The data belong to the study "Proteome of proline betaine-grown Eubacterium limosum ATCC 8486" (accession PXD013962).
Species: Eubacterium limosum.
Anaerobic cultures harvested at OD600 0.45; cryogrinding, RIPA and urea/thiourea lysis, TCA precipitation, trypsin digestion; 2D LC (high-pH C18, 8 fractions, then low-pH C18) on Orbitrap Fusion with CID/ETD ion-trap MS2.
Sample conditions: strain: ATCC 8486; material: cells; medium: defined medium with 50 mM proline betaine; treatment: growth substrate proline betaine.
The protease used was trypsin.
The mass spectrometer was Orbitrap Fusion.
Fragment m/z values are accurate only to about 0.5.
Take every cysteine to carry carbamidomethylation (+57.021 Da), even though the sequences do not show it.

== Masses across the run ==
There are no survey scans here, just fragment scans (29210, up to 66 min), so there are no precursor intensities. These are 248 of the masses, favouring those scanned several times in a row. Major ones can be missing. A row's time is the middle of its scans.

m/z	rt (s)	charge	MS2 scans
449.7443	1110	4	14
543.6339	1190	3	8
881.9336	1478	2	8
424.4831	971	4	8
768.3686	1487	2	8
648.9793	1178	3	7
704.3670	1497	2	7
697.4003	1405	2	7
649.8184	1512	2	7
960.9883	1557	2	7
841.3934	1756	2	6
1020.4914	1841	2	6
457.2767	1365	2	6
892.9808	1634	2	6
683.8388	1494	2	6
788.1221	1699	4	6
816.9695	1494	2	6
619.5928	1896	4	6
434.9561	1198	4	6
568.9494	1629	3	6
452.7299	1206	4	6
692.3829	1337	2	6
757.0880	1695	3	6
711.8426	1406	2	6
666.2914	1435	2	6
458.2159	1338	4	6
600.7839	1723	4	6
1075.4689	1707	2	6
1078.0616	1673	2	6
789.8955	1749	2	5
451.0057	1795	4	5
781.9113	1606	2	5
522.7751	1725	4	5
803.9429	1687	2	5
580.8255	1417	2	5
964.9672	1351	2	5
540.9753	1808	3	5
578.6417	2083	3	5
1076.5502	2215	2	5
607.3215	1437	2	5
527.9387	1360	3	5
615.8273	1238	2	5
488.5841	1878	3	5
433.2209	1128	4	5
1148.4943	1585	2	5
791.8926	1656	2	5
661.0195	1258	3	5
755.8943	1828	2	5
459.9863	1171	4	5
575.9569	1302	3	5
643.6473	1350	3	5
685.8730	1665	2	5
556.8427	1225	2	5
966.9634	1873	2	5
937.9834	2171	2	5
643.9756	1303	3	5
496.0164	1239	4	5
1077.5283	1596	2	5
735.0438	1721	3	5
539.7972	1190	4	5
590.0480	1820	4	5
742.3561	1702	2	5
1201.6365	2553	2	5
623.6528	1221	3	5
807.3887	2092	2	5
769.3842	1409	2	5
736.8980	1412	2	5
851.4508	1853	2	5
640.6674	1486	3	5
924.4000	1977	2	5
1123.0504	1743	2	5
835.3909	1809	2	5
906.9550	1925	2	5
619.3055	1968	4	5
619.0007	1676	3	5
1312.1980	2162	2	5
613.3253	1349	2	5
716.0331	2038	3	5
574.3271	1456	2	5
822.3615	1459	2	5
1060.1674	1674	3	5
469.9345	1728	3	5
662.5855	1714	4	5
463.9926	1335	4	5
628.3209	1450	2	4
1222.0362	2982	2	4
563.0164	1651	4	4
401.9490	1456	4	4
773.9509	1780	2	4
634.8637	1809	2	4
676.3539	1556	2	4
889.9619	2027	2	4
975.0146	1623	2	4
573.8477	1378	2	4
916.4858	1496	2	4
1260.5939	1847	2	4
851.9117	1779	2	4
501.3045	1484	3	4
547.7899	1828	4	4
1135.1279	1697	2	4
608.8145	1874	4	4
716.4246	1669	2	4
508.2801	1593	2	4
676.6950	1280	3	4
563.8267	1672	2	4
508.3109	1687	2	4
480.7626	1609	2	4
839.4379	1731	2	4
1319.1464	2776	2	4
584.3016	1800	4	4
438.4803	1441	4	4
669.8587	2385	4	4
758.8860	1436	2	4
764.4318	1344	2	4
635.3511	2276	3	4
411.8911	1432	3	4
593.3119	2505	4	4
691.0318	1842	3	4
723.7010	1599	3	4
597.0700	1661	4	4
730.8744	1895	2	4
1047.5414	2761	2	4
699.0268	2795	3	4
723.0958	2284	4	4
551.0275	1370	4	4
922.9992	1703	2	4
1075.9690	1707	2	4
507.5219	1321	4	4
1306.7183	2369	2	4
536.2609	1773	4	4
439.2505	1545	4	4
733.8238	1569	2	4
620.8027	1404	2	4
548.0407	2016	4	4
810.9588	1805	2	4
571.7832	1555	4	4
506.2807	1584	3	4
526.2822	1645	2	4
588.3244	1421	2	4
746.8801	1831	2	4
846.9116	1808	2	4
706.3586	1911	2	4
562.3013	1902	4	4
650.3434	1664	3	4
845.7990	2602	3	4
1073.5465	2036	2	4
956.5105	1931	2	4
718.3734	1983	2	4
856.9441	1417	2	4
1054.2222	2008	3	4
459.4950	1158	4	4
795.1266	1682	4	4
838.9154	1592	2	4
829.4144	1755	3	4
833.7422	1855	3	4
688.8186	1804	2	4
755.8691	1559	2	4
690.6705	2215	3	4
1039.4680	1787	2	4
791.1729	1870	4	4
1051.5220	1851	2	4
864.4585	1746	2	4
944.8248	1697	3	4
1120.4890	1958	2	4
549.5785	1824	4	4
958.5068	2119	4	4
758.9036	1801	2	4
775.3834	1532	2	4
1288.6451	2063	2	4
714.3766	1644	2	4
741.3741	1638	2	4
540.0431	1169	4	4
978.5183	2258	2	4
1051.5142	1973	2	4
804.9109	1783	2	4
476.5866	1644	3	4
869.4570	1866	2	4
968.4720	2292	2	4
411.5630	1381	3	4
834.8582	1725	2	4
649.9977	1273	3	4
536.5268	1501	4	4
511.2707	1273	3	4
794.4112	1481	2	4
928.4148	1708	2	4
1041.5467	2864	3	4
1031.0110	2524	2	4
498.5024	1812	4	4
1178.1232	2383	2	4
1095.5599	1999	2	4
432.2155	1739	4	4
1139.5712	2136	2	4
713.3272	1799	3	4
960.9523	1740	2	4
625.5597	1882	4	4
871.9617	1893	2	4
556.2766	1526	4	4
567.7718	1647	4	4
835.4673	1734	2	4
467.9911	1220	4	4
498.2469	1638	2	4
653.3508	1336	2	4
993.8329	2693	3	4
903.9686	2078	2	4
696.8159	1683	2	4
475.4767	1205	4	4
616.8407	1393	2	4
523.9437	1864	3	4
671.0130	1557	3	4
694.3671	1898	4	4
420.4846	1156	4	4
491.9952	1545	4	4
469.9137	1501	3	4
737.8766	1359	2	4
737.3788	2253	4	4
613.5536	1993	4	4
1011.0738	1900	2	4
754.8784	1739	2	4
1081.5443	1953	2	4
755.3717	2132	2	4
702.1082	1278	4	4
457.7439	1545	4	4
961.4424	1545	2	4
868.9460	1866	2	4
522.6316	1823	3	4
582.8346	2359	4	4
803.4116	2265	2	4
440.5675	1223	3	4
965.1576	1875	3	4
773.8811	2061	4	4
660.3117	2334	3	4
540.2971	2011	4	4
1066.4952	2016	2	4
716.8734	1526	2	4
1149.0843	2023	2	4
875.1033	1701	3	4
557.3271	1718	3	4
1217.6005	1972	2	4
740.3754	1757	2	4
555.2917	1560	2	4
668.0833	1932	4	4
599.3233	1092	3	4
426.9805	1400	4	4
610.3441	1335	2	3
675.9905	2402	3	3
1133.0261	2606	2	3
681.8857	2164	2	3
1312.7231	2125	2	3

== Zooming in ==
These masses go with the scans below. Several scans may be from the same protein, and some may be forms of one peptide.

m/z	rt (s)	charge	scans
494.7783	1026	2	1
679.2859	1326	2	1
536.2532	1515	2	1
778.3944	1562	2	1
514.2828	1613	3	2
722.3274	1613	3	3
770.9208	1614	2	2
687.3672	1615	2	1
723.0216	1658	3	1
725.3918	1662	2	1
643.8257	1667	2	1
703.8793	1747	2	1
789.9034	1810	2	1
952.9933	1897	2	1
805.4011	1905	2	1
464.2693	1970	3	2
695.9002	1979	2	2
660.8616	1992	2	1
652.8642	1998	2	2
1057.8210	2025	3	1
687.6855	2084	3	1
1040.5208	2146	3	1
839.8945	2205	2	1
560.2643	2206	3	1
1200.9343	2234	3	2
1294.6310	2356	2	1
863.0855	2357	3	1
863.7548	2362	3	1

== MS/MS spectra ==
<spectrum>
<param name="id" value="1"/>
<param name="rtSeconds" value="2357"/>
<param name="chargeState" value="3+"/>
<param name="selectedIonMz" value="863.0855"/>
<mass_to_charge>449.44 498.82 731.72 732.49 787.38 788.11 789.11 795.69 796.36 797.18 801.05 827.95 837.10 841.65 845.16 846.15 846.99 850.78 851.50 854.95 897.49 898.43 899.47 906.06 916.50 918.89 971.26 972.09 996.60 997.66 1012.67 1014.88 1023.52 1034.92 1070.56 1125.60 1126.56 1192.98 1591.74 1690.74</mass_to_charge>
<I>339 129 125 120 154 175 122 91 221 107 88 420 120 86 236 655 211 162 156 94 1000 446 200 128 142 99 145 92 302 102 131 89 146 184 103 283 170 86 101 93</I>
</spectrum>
Peaks accounted for:
- 897.49: y7
- 449.44: y7++
- 996.60: y8
- 498.82: y8++
- 731.72: y12++
- 845.16: y14++
- 1012.67: b10
- 1125.60: b11
- 1591.74: b15
- 796.36: b15++
- 1690.74: b16
- 846.15: b16++
- 1070.56: y19-H2O++
- 787.38: b15-H2O++
- 837.10: b16-H2O++
- 898.43: y7 13C
- 997.66: y8 13C
- 1126.56: b11 13C
Leading candidate: GEDQIGDAILLSDTYVPVEDFYK - 0.60; else anything else - 0.40

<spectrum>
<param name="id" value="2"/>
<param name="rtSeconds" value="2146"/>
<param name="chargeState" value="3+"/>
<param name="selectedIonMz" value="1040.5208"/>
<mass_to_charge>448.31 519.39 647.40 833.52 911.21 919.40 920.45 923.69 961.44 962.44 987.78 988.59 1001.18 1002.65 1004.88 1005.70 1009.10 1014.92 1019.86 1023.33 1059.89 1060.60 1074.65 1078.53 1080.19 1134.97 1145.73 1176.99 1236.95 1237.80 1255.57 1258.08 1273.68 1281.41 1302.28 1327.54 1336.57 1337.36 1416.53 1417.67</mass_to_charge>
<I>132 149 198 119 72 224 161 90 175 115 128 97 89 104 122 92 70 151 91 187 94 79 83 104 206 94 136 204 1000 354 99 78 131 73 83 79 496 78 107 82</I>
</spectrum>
Peaks accounted for:
- 448.31: y3
- 519.39: y4
- 647.40: y5
- 833.52: y7
- 961.44: y8
- 1074.65: y9
- 1145.73: y10
- 923.69: y18++
- 1302.28: y26++
- 1002.65: b10
- 1273.68: b13
- 987.78: b21++
- 1023.33: b22++
- 1236.95: b26++
- 1336.57: b28++
- 1416.53: b29++
- 1134.97: b24-H2O++
- 1327.54: b28-H2O++
- 962.44: y8 13C
Leading candidate: MLVTADGNSIGTIGGGSSELLAIQDAQACIR with an M+1 precursor - 0.90

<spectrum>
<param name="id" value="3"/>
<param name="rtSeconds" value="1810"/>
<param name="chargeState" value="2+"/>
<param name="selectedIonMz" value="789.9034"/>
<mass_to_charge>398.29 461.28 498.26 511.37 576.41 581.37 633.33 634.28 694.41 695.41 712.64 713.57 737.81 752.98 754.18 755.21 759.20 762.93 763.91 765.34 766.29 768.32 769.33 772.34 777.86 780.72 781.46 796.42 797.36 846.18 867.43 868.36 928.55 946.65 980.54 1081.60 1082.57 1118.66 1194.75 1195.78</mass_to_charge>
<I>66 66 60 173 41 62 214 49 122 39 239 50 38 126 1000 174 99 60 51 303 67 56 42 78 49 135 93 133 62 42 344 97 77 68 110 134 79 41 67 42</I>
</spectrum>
Peaks accounted for:
- 461.28: y4
- 576.41: y5
- 633.33: y6
- 796.42: y7
- 867.43: y8
- 980.54: y9
- 1081.60: y10
- 1194.75: y11
- 498.26: b5
- 712.64: b7
- 946.65: b9
- 1118.66: b11
- 581.37: b6-H2O
- 694.41: b7-H2O
- 928.55: b9-H2O
- 780.72: prec-H2O++
- 634.28: y6 13C
- 695.41: b7-H2O 13C
- 713.57: b7 13C
- 797.36: y7 13C
- 868.36: y8 13C
- 1082.57: y10 13C
- 1195.78: y11 13C
Leading candidate: VGDILTIAYGDGEQK - 0.99

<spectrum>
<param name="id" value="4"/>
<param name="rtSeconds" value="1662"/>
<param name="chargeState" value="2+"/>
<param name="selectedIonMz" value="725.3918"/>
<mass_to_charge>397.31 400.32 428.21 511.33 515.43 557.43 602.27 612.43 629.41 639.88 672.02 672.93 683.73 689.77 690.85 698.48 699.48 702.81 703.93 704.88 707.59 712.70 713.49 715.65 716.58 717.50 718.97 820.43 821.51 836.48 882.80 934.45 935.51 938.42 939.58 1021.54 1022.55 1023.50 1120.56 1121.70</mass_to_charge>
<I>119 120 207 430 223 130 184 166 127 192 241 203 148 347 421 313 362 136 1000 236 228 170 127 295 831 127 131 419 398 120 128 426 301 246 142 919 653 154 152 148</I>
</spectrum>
Peaks accounted for:
- 397.31: y3
- 820.43: y7
- 934.45: y8
- 1021.54: y9
- 1120.56: y10
- 639.88: y12++
- 428.21: b5
- 629.41: b7
- 938.42: b10
- 400.32: a5
- 511.33: y4 or y9++
- 935.51: y8 13C
- 939.58: b10 13C
- 1022.55: y9 13C
Leading candidate: GISAVSNPLVNSYK with an M+1 precursor - 0.99

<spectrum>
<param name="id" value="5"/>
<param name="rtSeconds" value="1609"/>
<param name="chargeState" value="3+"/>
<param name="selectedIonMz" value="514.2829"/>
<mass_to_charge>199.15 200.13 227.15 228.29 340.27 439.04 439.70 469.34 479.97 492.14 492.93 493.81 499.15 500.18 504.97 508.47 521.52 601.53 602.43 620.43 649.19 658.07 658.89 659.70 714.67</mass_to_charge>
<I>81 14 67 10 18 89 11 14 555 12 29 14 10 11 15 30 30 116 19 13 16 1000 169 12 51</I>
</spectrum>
Peaks accounted for:
- 492.93: y10++
- 521.52: y11++
- 601.53: y12++
- 658.07: y13++
- 439.04: y13+++
- 714.67: y14++
- 227.15: b2
- 199.15: a2
- 508.47: prec-H2O+++
Leading candidate: LILCGAGHVGTALMK - 0.65; else LLLCGAGHVGTALMK - 0.25

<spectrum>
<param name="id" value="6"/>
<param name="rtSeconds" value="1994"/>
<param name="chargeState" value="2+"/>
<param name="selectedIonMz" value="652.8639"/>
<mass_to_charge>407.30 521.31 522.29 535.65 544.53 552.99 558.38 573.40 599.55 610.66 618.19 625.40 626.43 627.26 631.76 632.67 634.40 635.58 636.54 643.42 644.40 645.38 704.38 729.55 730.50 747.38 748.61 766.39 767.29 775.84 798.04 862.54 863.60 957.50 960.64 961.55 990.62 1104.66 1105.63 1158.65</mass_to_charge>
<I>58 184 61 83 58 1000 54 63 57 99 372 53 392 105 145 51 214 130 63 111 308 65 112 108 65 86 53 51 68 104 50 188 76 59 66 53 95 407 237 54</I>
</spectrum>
Peaks accounted for:
- 407.30: y3
- 521.31: y4
- 634.40: y5
- 747.38: y6
- 862.54: y7
- 990.62: y8
- 1104.66: y9
- 552.99: y9++
- 558.38: b5
- 1158.65: b10
- 766.39: b7-H2O
- 522.29: y4 13C
- 863.60: y7 13C
- 1105.63: y9 13C
Leading candidate: TVNQDIINFLK - 0.99

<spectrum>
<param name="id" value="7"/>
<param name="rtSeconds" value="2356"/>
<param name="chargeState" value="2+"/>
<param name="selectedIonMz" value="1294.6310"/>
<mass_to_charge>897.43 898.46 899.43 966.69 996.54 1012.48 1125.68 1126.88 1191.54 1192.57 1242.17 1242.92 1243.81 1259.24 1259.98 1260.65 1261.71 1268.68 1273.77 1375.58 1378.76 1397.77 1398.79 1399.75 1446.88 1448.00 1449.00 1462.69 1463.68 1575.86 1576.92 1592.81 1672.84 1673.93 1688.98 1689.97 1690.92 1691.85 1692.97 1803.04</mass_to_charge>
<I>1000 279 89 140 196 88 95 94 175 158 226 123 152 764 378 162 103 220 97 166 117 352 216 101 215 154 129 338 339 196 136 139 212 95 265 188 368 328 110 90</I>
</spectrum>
Peaks accounted for:
- 897.43: y7
- 996.54: y8
- 1260.65: y10
- 1375.58: y11
- 1462.69: y12
- 1575.86: y13
- 1688.98: y14
- 1012.48: b10
- 1125.68: b11
- 1690.92: b16
- 1672.84: b16-H2O
- 898.46: y7 13C
- 1261.71: y10 13C
- 1463.68: y12 13C
- 1576.92: y13 13C
- 1673.93: b16-H2O 13C
- 1689.97: y14 13C
- 1691.85: b16 13C
Leading candidate: GEDQIGDAILLSDTYVPVEDFYK with an M+1 precursor - 0.90

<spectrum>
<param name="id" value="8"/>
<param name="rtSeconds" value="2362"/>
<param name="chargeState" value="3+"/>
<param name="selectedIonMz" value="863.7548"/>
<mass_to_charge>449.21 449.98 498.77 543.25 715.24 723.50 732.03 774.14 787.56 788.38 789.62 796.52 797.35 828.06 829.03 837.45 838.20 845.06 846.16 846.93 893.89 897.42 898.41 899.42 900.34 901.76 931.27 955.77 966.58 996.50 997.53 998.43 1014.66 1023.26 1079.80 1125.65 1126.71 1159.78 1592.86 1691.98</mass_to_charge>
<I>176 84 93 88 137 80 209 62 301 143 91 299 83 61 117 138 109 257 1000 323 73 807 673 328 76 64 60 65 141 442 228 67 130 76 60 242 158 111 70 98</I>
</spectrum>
Peaks accounted for:
- 897.42: y7
- 449.21: y7++
- 996.50: y8
- 498.77: y8++
- 732.03: y12++
- 845.06: y14++
- 901.76: y15++
- 1023.26: y18++
- 1079.80: y19++
- 543.25: b5
- 715.24: b7
- 1125.65: b11
- 796.52: b15++
- 846.16: b16++
- 787.56: b15-H2O++
- 997.53: y8 13C
- 1126.71: b11 13C
Leading candidate: GEDQIGDAILLSDTYVPVEDFYK with an M+2 precursor - 0.90

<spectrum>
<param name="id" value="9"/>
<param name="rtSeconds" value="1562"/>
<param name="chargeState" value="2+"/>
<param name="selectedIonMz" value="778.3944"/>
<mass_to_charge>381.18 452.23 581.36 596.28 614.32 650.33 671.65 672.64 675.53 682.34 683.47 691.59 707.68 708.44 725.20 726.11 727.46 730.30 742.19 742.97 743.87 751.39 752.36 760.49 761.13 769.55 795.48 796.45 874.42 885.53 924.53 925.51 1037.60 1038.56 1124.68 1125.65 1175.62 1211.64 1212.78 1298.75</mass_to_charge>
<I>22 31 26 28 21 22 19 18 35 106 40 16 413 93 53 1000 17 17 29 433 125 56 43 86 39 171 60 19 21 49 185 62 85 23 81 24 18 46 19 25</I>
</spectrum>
Peaks accounted for:
- 381.18: y3
- 452.23: y4
- 581.36: y5
- 682.34: y6
- 795.48: y7
- 924.53: y8
- 1037.60: y9
- 1124.68: y10
- 1211.64: y11
- 1298.75: y12
- 874.42: b9
- 1175.62: b12
- 614.32: b7-H2O
- 769.55: prec-H2O++
- 683.47: y6 13C
- 796.45: y7 13C
- 925.51: y8 13C
- 1038.56: y9 13C
- 1125.65: y10 13C
- 1212.78: y11 13C
Leading candidate: IGSSSSIEITEAYAK - 0.99

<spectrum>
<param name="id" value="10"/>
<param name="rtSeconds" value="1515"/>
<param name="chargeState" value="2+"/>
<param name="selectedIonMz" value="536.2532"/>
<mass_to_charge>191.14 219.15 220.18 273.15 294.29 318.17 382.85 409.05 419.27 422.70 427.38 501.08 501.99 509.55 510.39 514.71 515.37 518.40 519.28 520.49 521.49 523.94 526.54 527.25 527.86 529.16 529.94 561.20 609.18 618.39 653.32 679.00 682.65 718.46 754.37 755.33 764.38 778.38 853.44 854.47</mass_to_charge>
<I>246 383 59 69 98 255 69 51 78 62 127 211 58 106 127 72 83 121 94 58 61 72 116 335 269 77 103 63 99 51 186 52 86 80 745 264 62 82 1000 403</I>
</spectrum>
Peaks accounted for:
- 294.29: y2
- 653.32: y5
- 754.37: y6
- 853.44: y7
- 427.38: y7++
- 501.08: y8++
- 219.15: b2
- 318.17: b3
- 419.27: b4
- 778.38: b7
- 191.14: a2
- 527.25: prec-H2O++
- 755.33: y6 13C
- 854.47: y7 13C
Leading candidate: AFVTDEDFK - 0.99

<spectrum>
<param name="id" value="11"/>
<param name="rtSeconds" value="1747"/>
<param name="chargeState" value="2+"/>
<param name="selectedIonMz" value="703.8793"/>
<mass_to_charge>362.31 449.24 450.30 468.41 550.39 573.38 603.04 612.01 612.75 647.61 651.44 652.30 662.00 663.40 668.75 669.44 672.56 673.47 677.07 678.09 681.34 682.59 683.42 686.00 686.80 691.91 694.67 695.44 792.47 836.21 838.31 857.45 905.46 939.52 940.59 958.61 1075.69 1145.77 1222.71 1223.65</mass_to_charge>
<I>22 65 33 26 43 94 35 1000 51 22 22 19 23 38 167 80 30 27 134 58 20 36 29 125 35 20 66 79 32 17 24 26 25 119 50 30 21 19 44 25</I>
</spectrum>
Peaks accounted for:
- 362.31: y3
- 449.24: y4
- 550.39: y5
- 663.40: y6
- 792.47: y7
- 939.52: y8
- 1222.71: y11
- 612.01: y11++
- 468.41: b5
- 857.45: b8
- 958.61: b9
- 1223.65: y11 13C
Leading candidate: LAPSVFELTSNTK - 0.99

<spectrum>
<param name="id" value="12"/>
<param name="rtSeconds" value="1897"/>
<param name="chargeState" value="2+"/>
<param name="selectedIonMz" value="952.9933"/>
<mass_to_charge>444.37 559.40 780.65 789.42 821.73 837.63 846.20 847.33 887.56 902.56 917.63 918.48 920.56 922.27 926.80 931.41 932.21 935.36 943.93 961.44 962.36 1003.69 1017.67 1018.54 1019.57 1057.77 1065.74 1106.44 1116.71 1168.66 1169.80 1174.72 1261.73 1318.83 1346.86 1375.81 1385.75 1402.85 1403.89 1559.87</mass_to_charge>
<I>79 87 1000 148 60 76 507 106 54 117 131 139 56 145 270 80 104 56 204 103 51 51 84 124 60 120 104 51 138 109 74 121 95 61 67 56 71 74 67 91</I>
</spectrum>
Peaks accounted for:
- 444.37: y4
- 559.40: y5
- 789.42: y7
- 902.56: y8
- 1065.74: y9
- 1261.73: y11
- 1375.81: y13
- 1559.87: y15
- 780.65: y15++
- 846.20: y16++
- 1003.69: b10
- 1116.71: b11
- 1346.86: b13
- 887.56: y17-H2O++
- 943.93: prec-H2O++
Leading candidate: ITMPSGGPVYITEN[+0.9840]GVIR - 0.98

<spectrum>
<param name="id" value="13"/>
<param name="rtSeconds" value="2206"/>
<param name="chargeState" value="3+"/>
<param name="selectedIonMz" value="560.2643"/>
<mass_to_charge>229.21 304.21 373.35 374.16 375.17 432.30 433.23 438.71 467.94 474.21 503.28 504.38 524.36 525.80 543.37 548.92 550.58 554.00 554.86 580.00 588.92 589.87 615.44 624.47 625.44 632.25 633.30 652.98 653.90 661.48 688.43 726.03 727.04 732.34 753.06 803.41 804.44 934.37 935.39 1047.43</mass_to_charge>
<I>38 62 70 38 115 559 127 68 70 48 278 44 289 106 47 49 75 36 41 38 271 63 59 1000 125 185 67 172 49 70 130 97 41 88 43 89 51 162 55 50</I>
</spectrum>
Peaks accounted for:
- 304.21: y2
- 375.17: y3
- 432.30: y4
- 503.28: y5
- 632.25: y6
- 373.35: y7++
- 438.71: y8++
- 474.21: y9++
- 661.48: y12++
- 726.03: y13++
- 229.21: b2
- 732.34: b6
- 803.41: b7
- 934.37: b8
- 467.94: b8++
- 1047.43: b9
- 524.36: b9++
- 588.92: b10++
- 624.47: b11++
- 652.98: b12++
- 688.43: b13++
- 753.06: b14++
- 433.23: y4 13C
- 504.38: y5 13C
- 633.30: y6 13C
- 804.44: b7 13C
- 935.39: b8 13C
Leading candidate: DLETCLAMIEAGAER - 0.99

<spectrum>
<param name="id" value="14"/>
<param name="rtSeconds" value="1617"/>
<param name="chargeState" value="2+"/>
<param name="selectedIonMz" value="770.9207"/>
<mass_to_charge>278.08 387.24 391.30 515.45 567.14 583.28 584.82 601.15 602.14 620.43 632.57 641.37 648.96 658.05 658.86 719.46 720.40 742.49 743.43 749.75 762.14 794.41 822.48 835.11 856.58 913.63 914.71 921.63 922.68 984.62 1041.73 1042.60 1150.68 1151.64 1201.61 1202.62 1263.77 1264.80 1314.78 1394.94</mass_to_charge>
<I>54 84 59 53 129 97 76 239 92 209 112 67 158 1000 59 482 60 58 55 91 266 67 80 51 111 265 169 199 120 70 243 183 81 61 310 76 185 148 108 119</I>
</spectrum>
Peaks accounted for:
- 278.08: y2
- 391.30: y3
- 620.43: y6
- 719.46: y7
- 856.58: y8
- 913.63: y9
- 984.62: y10
- 1041.73: y11
- 1201.61: y12
- 1314.78: y13
- 658.05: y13++
- 822.48: b8
- 921.63: b9
- 1150.68: b12
- 1263.77: b13
- 632.57: b13++
- 1394.94: b14
- 648.96: y13-H2O++
- 762.14: prec-H2O++
- 720.40: y7 13C
- 914.71: y9 13C
- 922.68: b9 13C
- 1042.60: y11 13C
- 1151.64: b12 13C
- 1202.62: y12 13C
- 1264.80: b13 13C
Leading candidate: LILCGAGHVGTALMK - 0.70; else LLLCGAGHVGTALMK - 0.30

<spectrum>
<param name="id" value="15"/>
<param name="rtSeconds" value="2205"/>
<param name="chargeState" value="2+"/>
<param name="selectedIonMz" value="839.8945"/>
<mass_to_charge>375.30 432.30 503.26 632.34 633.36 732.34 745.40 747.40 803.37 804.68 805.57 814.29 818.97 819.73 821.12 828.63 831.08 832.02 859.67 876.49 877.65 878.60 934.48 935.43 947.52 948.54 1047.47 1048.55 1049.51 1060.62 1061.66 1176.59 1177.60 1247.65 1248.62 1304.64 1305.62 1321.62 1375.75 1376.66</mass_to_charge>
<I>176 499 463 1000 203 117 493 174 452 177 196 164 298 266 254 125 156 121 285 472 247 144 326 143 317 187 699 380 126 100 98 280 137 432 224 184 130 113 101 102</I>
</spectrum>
The same neutral mass as scan 13, in a different charge state and at about the same time. The peaks in common include that scan's b6, b7, b8, b9, y3, y4, y5 and y6.
Peaks accounted for:
- 375.30: y3
- 432.30: y4
- 503.26: y5
- 632.34: y6
- 745.40: y7
- 876.49: y8
- 947.52: y9
- 1060.62: y10
- 1321.62: y12
- 732.34: b6
- 803.37: b7
- 934.48: b8
- 1047.47: b9
- 1176.59: b10
- 1247.65: b11
- 1304.64: b12
- 1375.75: b13
- 831.08: prec-H2O++
- 633.36: y6 13C
- 877.65: y8 13C
- 935.43: b8 13C
- 948.54: y9 13C
- 1048.55: b9 13C
- 1177.60: b10 13C
- 1248.62: b11 13C
- 1305.62: b12 13C
- 1376.66: b13 13C
Leading candidate: DLETCLAMIEAGAER - 0.99

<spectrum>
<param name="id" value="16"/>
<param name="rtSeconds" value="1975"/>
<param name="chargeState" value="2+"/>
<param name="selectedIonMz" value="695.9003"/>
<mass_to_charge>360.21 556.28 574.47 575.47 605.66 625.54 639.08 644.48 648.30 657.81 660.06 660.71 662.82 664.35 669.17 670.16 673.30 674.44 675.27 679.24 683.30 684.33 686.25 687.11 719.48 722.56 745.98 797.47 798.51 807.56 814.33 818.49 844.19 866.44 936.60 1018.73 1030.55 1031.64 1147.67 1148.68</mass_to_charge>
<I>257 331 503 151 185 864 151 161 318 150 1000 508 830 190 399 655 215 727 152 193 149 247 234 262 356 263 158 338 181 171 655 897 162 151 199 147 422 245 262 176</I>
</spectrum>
Peaks accounted for:
- 807.56: y7
- 936.60: y8
- 1147.67: b10
- 574.47: b10++
- 687.11: prec-H2O++
Leading candidate: IEVLELLEHAPK - 0.90

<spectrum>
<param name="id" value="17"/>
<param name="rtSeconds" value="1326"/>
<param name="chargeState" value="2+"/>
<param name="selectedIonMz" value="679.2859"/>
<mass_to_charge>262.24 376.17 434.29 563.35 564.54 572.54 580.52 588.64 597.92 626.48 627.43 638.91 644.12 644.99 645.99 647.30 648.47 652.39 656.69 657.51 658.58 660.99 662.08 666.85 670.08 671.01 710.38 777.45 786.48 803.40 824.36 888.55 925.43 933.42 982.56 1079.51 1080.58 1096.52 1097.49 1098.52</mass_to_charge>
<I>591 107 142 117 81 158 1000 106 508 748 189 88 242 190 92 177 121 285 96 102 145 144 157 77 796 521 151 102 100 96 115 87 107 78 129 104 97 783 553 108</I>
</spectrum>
Peaks accounted for:
- 262.24: y2
- 434.29: y4
- 563.35: y5
- 710.38: y6
- 824.36: y7
- 925.43: y8
- 982.56: y9
- 1097.49: y10
- 597.92: y11++
- 376.17: b3
- 1096.52: b10
- 777.45: b7-H2O
- 1079.51: b10-NH3 or y10-H2O
- 670.08: prec-H2O++
- 1098.52: y10 13C
Leading candidate: YPDGTNFEGDSR - 0.99

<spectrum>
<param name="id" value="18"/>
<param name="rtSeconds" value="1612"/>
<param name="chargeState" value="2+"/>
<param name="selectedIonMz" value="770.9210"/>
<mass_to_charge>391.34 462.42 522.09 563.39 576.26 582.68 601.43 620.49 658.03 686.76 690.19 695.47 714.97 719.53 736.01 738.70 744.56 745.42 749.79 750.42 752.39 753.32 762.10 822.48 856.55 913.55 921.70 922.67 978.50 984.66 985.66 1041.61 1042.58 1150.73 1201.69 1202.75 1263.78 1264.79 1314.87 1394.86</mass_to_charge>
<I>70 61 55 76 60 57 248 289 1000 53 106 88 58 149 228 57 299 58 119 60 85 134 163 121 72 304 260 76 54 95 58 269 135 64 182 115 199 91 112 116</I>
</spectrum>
Peaks accounted for:
- 391.34: y3
- 462.42: y4
- 563.39: y5
- 620.49: y6
- 719.53: y7
- 856.55: y8
- 913.55: y9
- 984.66: y10
- 1041.61: y11
- 1201.69: y12
- 601.43: y12++
- 1314.87: y13
- 658.03: y13++
- 822.48: b8
- 921.70: b9
- 978.50: b10
- 1150.73: b12
- 1263.78: b13
- 1394.86: b14
- 762.10: prec-H2O++
- 922.67: b9 13C
- 985.66: y10 13C
- 1042.58: y11 13C
- 1202.75: y12 13C
- 1264.79: b13 13C
Leading candidate: LILCGAGHVGTALMK - 0.70; else LLLCGAGHVGTALMK - 0.30

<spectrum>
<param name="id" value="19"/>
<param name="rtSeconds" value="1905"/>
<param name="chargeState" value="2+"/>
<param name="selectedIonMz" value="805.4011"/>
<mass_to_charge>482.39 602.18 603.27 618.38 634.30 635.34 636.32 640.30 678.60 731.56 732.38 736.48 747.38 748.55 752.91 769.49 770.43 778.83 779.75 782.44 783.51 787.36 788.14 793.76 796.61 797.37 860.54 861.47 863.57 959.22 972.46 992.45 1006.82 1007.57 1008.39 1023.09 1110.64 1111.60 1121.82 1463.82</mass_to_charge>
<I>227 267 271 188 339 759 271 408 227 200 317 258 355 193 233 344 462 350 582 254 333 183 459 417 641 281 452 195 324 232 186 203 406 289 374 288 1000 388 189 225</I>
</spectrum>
Peaks accounted for:
- 618.38: y5
- 747.38: y6
- 860.54: y7
- 1110.64: y9
- 863.57: b8
- 992.45: b9
- 1463.82: b13
- 482.39: b5-H2O
- 796.61: prec-H2O++
- 748.55: y6 13C
- 861.47: y7 13C
- 1111.60: y9 13C
Leading candidate: TLDAVSYIEENDIK - 0.99

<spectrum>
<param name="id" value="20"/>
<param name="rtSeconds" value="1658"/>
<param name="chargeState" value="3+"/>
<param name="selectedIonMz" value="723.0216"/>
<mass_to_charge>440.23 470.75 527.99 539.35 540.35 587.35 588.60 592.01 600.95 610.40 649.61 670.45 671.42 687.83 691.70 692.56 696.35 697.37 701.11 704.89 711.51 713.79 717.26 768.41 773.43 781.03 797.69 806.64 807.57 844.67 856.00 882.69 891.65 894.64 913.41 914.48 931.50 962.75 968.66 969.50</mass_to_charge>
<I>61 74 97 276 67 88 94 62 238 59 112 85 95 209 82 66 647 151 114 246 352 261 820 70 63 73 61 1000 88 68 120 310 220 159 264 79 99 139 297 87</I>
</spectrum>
Peaks accounted for:
- 587.35: y5
- 773.43: y7
- 527.99: y10++
- 649.61: y12++
- 713.79: y13++
- 806.64: y14++
- 856.00: y15++
- 913.41: y16++
- 962.75: y17++
- 440.23: b4-NH3
- 717.26: prec-H2O+++
Leading candidate: QDVNVWQNEGSHSVLEVAR - 0.99

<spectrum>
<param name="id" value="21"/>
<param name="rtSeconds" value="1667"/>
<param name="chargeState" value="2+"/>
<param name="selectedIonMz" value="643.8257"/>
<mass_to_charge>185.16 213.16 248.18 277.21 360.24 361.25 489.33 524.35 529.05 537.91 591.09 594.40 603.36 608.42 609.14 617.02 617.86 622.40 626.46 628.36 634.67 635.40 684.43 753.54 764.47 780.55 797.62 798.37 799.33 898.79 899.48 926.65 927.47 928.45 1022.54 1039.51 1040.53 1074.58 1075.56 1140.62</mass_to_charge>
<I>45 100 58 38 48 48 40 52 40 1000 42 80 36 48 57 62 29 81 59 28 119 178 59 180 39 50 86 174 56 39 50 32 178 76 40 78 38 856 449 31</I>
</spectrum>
Peaks accounted for:
- 248.18: y2
- 361.25: y3
- 524.35: y4
- 684.43: y5
- 798.37: y6
- 927.47: y7
- 1074.58: y8
- 537.91: y8++
- 594.40: y9++
- 213.16: b2
- 360.24: b3
- 489.33: b4
- 603.36: b5
- 1039.51: b8
- 1140.62: b9
- 1022.54: b8-NH3
- 185.16: a2
- 634.67: prec-H2O++
- 799.33: y6 13C
- 928.45: y7 13C
- 1040.53: b8 13C
- 1075.56: y8 13C
Leading candidate: VIFENCYLTK - 0.99

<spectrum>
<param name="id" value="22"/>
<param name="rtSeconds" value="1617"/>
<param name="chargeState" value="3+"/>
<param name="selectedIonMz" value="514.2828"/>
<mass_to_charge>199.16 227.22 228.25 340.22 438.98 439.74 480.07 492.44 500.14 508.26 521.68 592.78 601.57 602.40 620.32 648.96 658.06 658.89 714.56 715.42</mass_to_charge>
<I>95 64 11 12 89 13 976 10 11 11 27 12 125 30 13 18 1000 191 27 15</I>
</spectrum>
Peaks accounted for:
- 521.68: y11++
- 601.57: y12++
- 658.06: y13++
- 438.98: y13+++
- 714.56: y14++
- 227.22: b2
- 199.16: a2
Leading candidate: LILCGAGHVGTALMK - 0.65; else LLLCGAGHVGTALMK - 0.25

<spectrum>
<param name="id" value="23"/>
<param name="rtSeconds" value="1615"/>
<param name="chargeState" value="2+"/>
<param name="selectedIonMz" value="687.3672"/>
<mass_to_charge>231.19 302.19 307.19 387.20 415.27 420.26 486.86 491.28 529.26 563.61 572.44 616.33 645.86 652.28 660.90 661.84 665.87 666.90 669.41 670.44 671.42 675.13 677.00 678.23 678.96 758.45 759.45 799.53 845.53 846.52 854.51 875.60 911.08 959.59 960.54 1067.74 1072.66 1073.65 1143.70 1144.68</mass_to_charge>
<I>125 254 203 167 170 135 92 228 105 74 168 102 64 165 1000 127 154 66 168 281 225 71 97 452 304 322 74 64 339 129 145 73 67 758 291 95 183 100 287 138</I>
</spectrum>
Peaks accounted for:
- 307.19: y2
- 420.26: y3
- 491.28: y4
- 758.45: y7
- 845.53: y8
- 959.59: y9
- 1072.66: y10
- 1143.70: y11
- 231.19: b2
- 302.19: b3
- 415.27: b4
- 529.26: b5
- 616.33: b6
- 1067.74: b11
- 563.61: y11-H2O++
- 669.41: b7-H2O
- 387.20: a4
- 572.44: y11++ or y5-H2O
- 670.44: y6-NH3 or b7-NH3
- 678.23: prec-H2O++
- 759.45: y7 13C
- 846.52: y8 13C
- 960.54: y9 13C
- 1073.65: y10 13C
- 1144.68: y11 13C
Leading candidate: MVAINSAPVALCK - 0.99

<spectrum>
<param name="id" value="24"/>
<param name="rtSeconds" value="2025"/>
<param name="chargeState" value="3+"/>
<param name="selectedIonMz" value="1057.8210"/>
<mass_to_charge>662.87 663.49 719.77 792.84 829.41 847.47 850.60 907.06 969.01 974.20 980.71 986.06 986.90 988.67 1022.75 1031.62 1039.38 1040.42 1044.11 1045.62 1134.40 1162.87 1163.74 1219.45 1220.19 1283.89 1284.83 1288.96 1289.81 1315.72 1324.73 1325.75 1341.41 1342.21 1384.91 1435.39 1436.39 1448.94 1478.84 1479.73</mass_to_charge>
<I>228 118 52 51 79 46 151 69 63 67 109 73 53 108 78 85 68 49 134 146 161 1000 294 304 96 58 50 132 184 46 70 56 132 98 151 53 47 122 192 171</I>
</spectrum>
Peaks accounted for:
- 1324.73: y11
- 662.87: y11++
- 792.84: y13++
- 850.60: y14++
- 907.06: y15++
- 988.67: y16++
- 1134.40: y18++
- 1162.87: y19++
- 1219.45: y20++
- 1283.89: y21++
- 1341.41: y22++
- 1384.91: y23++
- 1435.39: y24++
- 1478.84: y25++
- 847.47: b8
- 1448.94: b25++
- 829.41: b8-H2O
- 1325.75: y11 13C
Leading candidate: LTSTSDEIGYQYIDFLPNDDHLNEDQK with an M+1 precursor - 0.95

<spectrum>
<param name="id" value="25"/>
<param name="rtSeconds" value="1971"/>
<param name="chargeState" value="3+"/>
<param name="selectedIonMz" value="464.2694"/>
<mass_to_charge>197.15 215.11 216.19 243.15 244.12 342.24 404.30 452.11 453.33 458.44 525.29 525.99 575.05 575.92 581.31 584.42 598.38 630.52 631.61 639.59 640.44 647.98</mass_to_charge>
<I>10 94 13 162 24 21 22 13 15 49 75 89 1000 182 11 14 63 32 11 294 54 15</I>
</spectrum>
Peaks accounted for:
- 581.31: y5
- 404.30: y7++
- 525.29: y9++
- 575.05: y10++
- 639.59: y11++
- 243.15: b2
- 342.24: b3
- 630.52: y11-H2O++
- 215.11: a2
- 458.44: prec-H2O+++
Leading candidate: IEVLELLEHAPK - 0.99

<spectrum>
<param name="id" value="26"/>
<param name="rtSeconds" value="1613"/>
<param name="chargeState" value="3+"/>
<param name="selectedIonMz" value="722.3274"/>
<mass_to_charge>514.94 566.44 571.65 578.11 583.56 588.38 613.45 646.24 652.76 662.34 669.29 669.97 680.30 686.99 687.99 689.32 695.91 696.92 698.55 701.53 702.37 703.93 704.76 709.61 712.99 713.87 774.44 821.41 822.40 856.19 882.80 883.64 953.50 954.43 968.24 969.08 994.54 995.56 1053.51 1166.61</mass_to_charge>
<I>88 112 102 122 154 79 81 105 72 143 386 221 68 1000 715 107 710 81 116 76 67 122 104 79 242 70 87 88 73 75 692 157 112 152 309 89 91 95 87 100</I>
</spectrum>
Peaks accounted for: no assignments
Leading candidate: unknown

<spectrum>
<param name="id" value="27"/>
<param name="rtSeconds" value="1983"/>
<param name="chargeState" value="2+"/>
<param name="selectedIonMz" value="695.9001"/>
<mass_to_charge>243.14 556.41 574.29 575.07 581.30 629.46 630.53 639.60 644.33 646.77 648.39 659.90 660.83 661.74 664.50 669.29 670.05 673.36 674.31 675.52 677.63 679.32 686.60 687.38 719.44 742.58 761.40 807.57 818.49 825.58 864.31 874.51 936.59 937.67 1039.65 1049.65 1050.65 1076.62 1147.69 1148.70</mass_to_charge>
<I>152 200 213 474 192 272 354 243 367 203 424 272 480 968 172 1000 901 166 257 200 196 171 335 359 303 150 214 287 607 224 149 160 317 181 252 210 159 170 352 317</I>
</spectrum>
Same precursor as scan 16 and at about the same time. The peaks in common include that scan's b10, y7 and y8.
Peaks accounted for:
- 581.30: y5
- 807.57: y7
- 936.59: y8
- 1049.65: y9
- 1148.70: y10
- 575.07: y10++
- 639.60: y11++
- 243.14: b2
- 1076.62: b9
- 1147.69: b10
- 556.41: a5
- 687.38: prec-H2O++
- 937.67: y8 13C
- 1050.65: y9 13C
Leading candidate: IEVLELLEHAPK - 0.99

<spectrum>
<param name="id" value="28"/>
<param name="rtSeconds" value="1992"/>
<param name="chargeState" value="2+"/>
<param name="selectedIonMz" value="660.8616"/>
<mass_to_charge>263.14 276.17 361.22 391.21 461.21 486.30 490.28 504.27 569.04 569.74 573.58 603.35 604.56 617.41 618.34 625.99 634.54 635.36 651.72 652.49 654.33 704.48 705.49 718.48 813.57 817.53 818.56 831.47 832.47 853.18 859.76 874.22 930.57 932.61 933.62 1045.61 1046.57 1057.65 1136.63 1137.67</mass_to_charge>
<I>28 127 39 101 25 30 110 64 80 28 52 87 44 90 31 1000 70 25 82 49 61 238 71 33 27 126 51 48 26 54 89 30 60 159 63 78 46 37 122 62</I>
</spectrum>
Peaks accounted for:
- 276.17: y2
- 391.21: y3
- 490.28: y4
- 603.35: y5
- 704.48: y6
- 817.53: y7
- 932.61: y8
- 1136.63: y10
- 569.04: y10++
- 504.27: b5
- 617.41: b6
- 718.48: b7
- 831.47: b8
- 930.57: b9
- 1045.61: b10
- 486.30: b5-H2O
- 813.57: b8-H2O
- 361.22: a4
- 651.72: prec-H2O++
- 618.34: b6 13C
- 705.49: y6 13C
- 818.56: y7 13C
- 832.47: b8 13C
- 933.62: y8 13C
- 1046.57: b10 13C
- 1137.67: y10 13C
Leading candidate: LAGFDITLVDTR - 0.99

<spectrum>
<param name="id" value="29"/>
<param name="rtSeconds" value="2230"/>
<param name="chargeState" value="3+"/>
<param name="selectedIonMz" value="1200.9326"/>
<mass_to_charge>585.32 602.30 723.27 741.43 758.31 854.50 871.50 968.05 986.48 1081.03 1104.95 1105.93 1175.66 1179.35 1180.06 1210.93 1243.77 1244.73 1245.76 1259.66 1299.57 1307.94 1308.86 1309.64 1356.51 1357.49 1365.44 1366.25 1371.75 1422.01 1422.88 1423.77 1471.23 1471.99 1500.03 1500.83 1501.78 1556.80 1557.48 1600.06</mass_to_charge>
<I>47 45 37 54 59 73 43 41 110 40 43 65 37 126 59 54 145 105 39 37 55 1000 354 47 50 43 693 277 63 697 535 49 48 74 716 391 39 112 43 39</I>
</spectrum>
Peaks accounted for: no assignments
Leading candidate: no confident match

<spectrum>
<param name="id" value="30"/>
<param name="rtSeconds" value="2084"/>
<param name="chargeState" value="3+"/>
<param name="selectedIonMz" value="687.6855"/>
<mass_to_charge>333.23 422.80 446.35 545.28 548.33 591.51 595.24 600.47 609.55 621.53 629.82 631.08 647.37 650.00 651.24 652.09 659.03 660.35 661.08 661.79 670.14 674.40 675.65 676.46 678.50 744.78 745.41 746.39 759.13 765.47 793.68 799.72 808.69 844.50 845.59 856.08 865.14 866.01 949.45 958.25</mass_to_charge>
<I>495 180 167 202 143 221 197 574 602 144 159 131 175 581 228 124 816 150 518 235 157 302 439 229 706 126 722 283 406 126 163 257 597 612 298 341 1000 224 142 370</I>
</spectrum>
Peaks accounted for:
- 333.23: y3
- 446.35: y4
- 545.28: y5
- 674.40: y6
- 745.41: y7
- 844.50: y8
- 422.80: y8++
- 609.55: b11++
- 659.03: b12++
- 759.13: b14++
- 808.69: b15++
- 865.14: b16++
- 958.25: b18++
- 600.47: b11-H2O++
- 650.00: b12-H2O++
- 856.08: b16-H2O++
- 949.45: b18-NH3++ or b18-H2O++
- 746.39: y7 13C
- 845.59: y8 13C
Leading candidate: EALGEMEKDTLVAEVLGEK - 0.99

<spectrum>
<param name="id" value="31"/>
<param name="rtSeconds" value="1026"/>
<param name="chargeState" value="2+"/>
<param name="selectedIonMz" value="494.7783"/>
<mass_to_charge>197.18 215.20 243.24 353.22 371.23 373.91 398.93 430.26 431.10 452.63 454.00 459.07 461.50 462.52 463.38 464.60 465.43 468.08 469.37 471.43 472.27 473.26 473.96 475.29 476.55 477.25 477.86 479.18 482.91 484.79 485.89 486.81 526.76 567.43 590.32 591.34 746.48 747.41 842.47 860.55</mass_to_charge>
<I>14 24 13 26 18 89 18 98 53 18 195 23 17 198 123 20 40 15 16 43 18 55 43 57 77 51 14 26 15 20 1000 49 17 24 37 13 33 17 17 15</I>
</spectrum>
Peaks accounted for: no assignments
Leading candidate: no confident match

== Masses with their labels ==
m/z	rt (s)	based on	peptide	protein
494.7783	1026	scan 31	unknown	-
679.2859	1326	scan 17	YPDGTNFEGDSR	glnA
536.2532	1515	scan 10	AFVTDEDFK	deoC
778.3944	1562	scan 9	IGSSSSIEITEAYAK	deoC
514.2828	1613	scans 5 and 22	LILCGAGHVGTALMK (I or L uncertain)	Xanthine dehydrogenase accessory factor (A0AAC9QXU9)
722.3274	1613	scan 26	unknown	-
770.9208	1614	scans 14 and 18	LILCGAGHVGTALMK (I or L uncertain)	Xanthine dehydrogenase accessory factor (A0AAC9QXU9)
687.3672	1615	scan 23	MVAINSAPVALCK	deoC
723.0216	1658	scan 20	QDVNVWQNEGSHSVLEVAR	Trimethylamine methyltransferase family protein (A0AAC9QRS6)
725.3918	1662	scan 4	GISAVSNPLVNSYK with an M+1 precursor	glnA
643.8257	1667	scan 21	VIFENCYLTK	deoC
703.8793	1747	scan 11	LAPSVFELTSNTK	Trimethylamine methyltransferase family protein (A0AAC9QRS6)
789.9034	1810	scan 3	VGDILTIAYGDGEQK	rqcP
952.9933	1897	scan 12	ITMPSGGPVYITEN[+0.9840]GVIR	Trimethylamine methyltransferase family protein (A0AAC9QRS6)
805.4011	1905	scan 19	TLDAVSYIEENDIK	glnA
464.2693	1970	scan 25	IEVLELLEHAPK	rqcP
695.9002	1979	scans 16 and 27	IEVLELLEHAPK	rqcP
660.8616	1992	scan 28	LAGFDITLVDTR	Xanthine dehydrogenase accessory factor (A0AAC9QXU9)
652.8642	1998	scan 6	TVNQDIINFLK	Trimethylamine methyltransferase family protein (A0AAC9QRS6)
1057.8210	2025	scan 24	LTSTSDEIGYQYIDFLPNDDHLNEDQK with an M+1 precursor	Trimethylamine methyltransferase family protein (A0AAC9QRS6)
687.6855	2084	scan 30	EALGEMEKDTLVAEVLGEK	glnA
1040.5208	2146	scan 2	MLVTADGNSIGTIGGGSSELLAIQDAQACIR with an M+1 precursor	Xanthine dehydrogenase accessory factor (A0AAC9QXU9)
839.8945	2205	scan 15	DLETCLAMIEAGAER	deoC
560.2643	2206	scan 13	DLETCLAMIEAGAER	deoC
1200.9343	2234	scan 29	unknown	-
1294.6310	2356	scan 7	GEDQIGDAILLSDTYVPVEDFYK with an M+1 precursor	Xanthine dehydrogenase accessory factor (A0AAC9QXU9)
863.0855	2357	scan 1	GEDQIGDAILLSDTYVPVEDFYK (uncertain)	Xanthine dehydrogenase accessory factor (A0AAC9QXU9), if the peptide is right
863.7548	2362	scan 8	GEDQIGDAILLSDTYVPVEDFYK with an M+2 precursor	Xanthine dehydrogenase accessory factor (A0AAC9QXU9)

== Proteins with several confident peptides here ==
- Scans 2, 5, 7, 8, 14, 18, 22 and 28: 4 peptides of Xanthine dehydrogenase accessory factor (B2M23_20385, A0AAC9QXU9). These scans cover residues 39-69, 105-119 and 123-157 of its 263 residues. Scan 1 may belong here too.
- Scans 3, 16, 25 and 27: 2 peptides of RQC P-site tRNA stabilizing factor (rqcP, A0AAC9W2Q5). These scans cover residues 43-69 of its 79 residues.
- Scans 4, 17, 19 and 30: 4 peptides of Glutamine synthetase (glnA, A0AAC9QT36). These scans cover residues 7-20, 99-110, 282-295 and 382-400 of its 432 residues.
- Scans 6, 11, 12, 20 and 24: 5 peptides of Trimethylamine methyltransferase family protein (B2M23_02970, A0AAC9QRS6). These scans cover residues 65-77, 88-105, 107-144 and 426-444 of its 479 residues.
- Scans 9, 10, 13, 15, 21 and 23: 5 peptides of Deoxyribose-phosphate aldolase (deoC, A0ABT5UJQ9). These scans cover residues 20-28, 41-53, 131-140 and 195-224 of its 226 residues.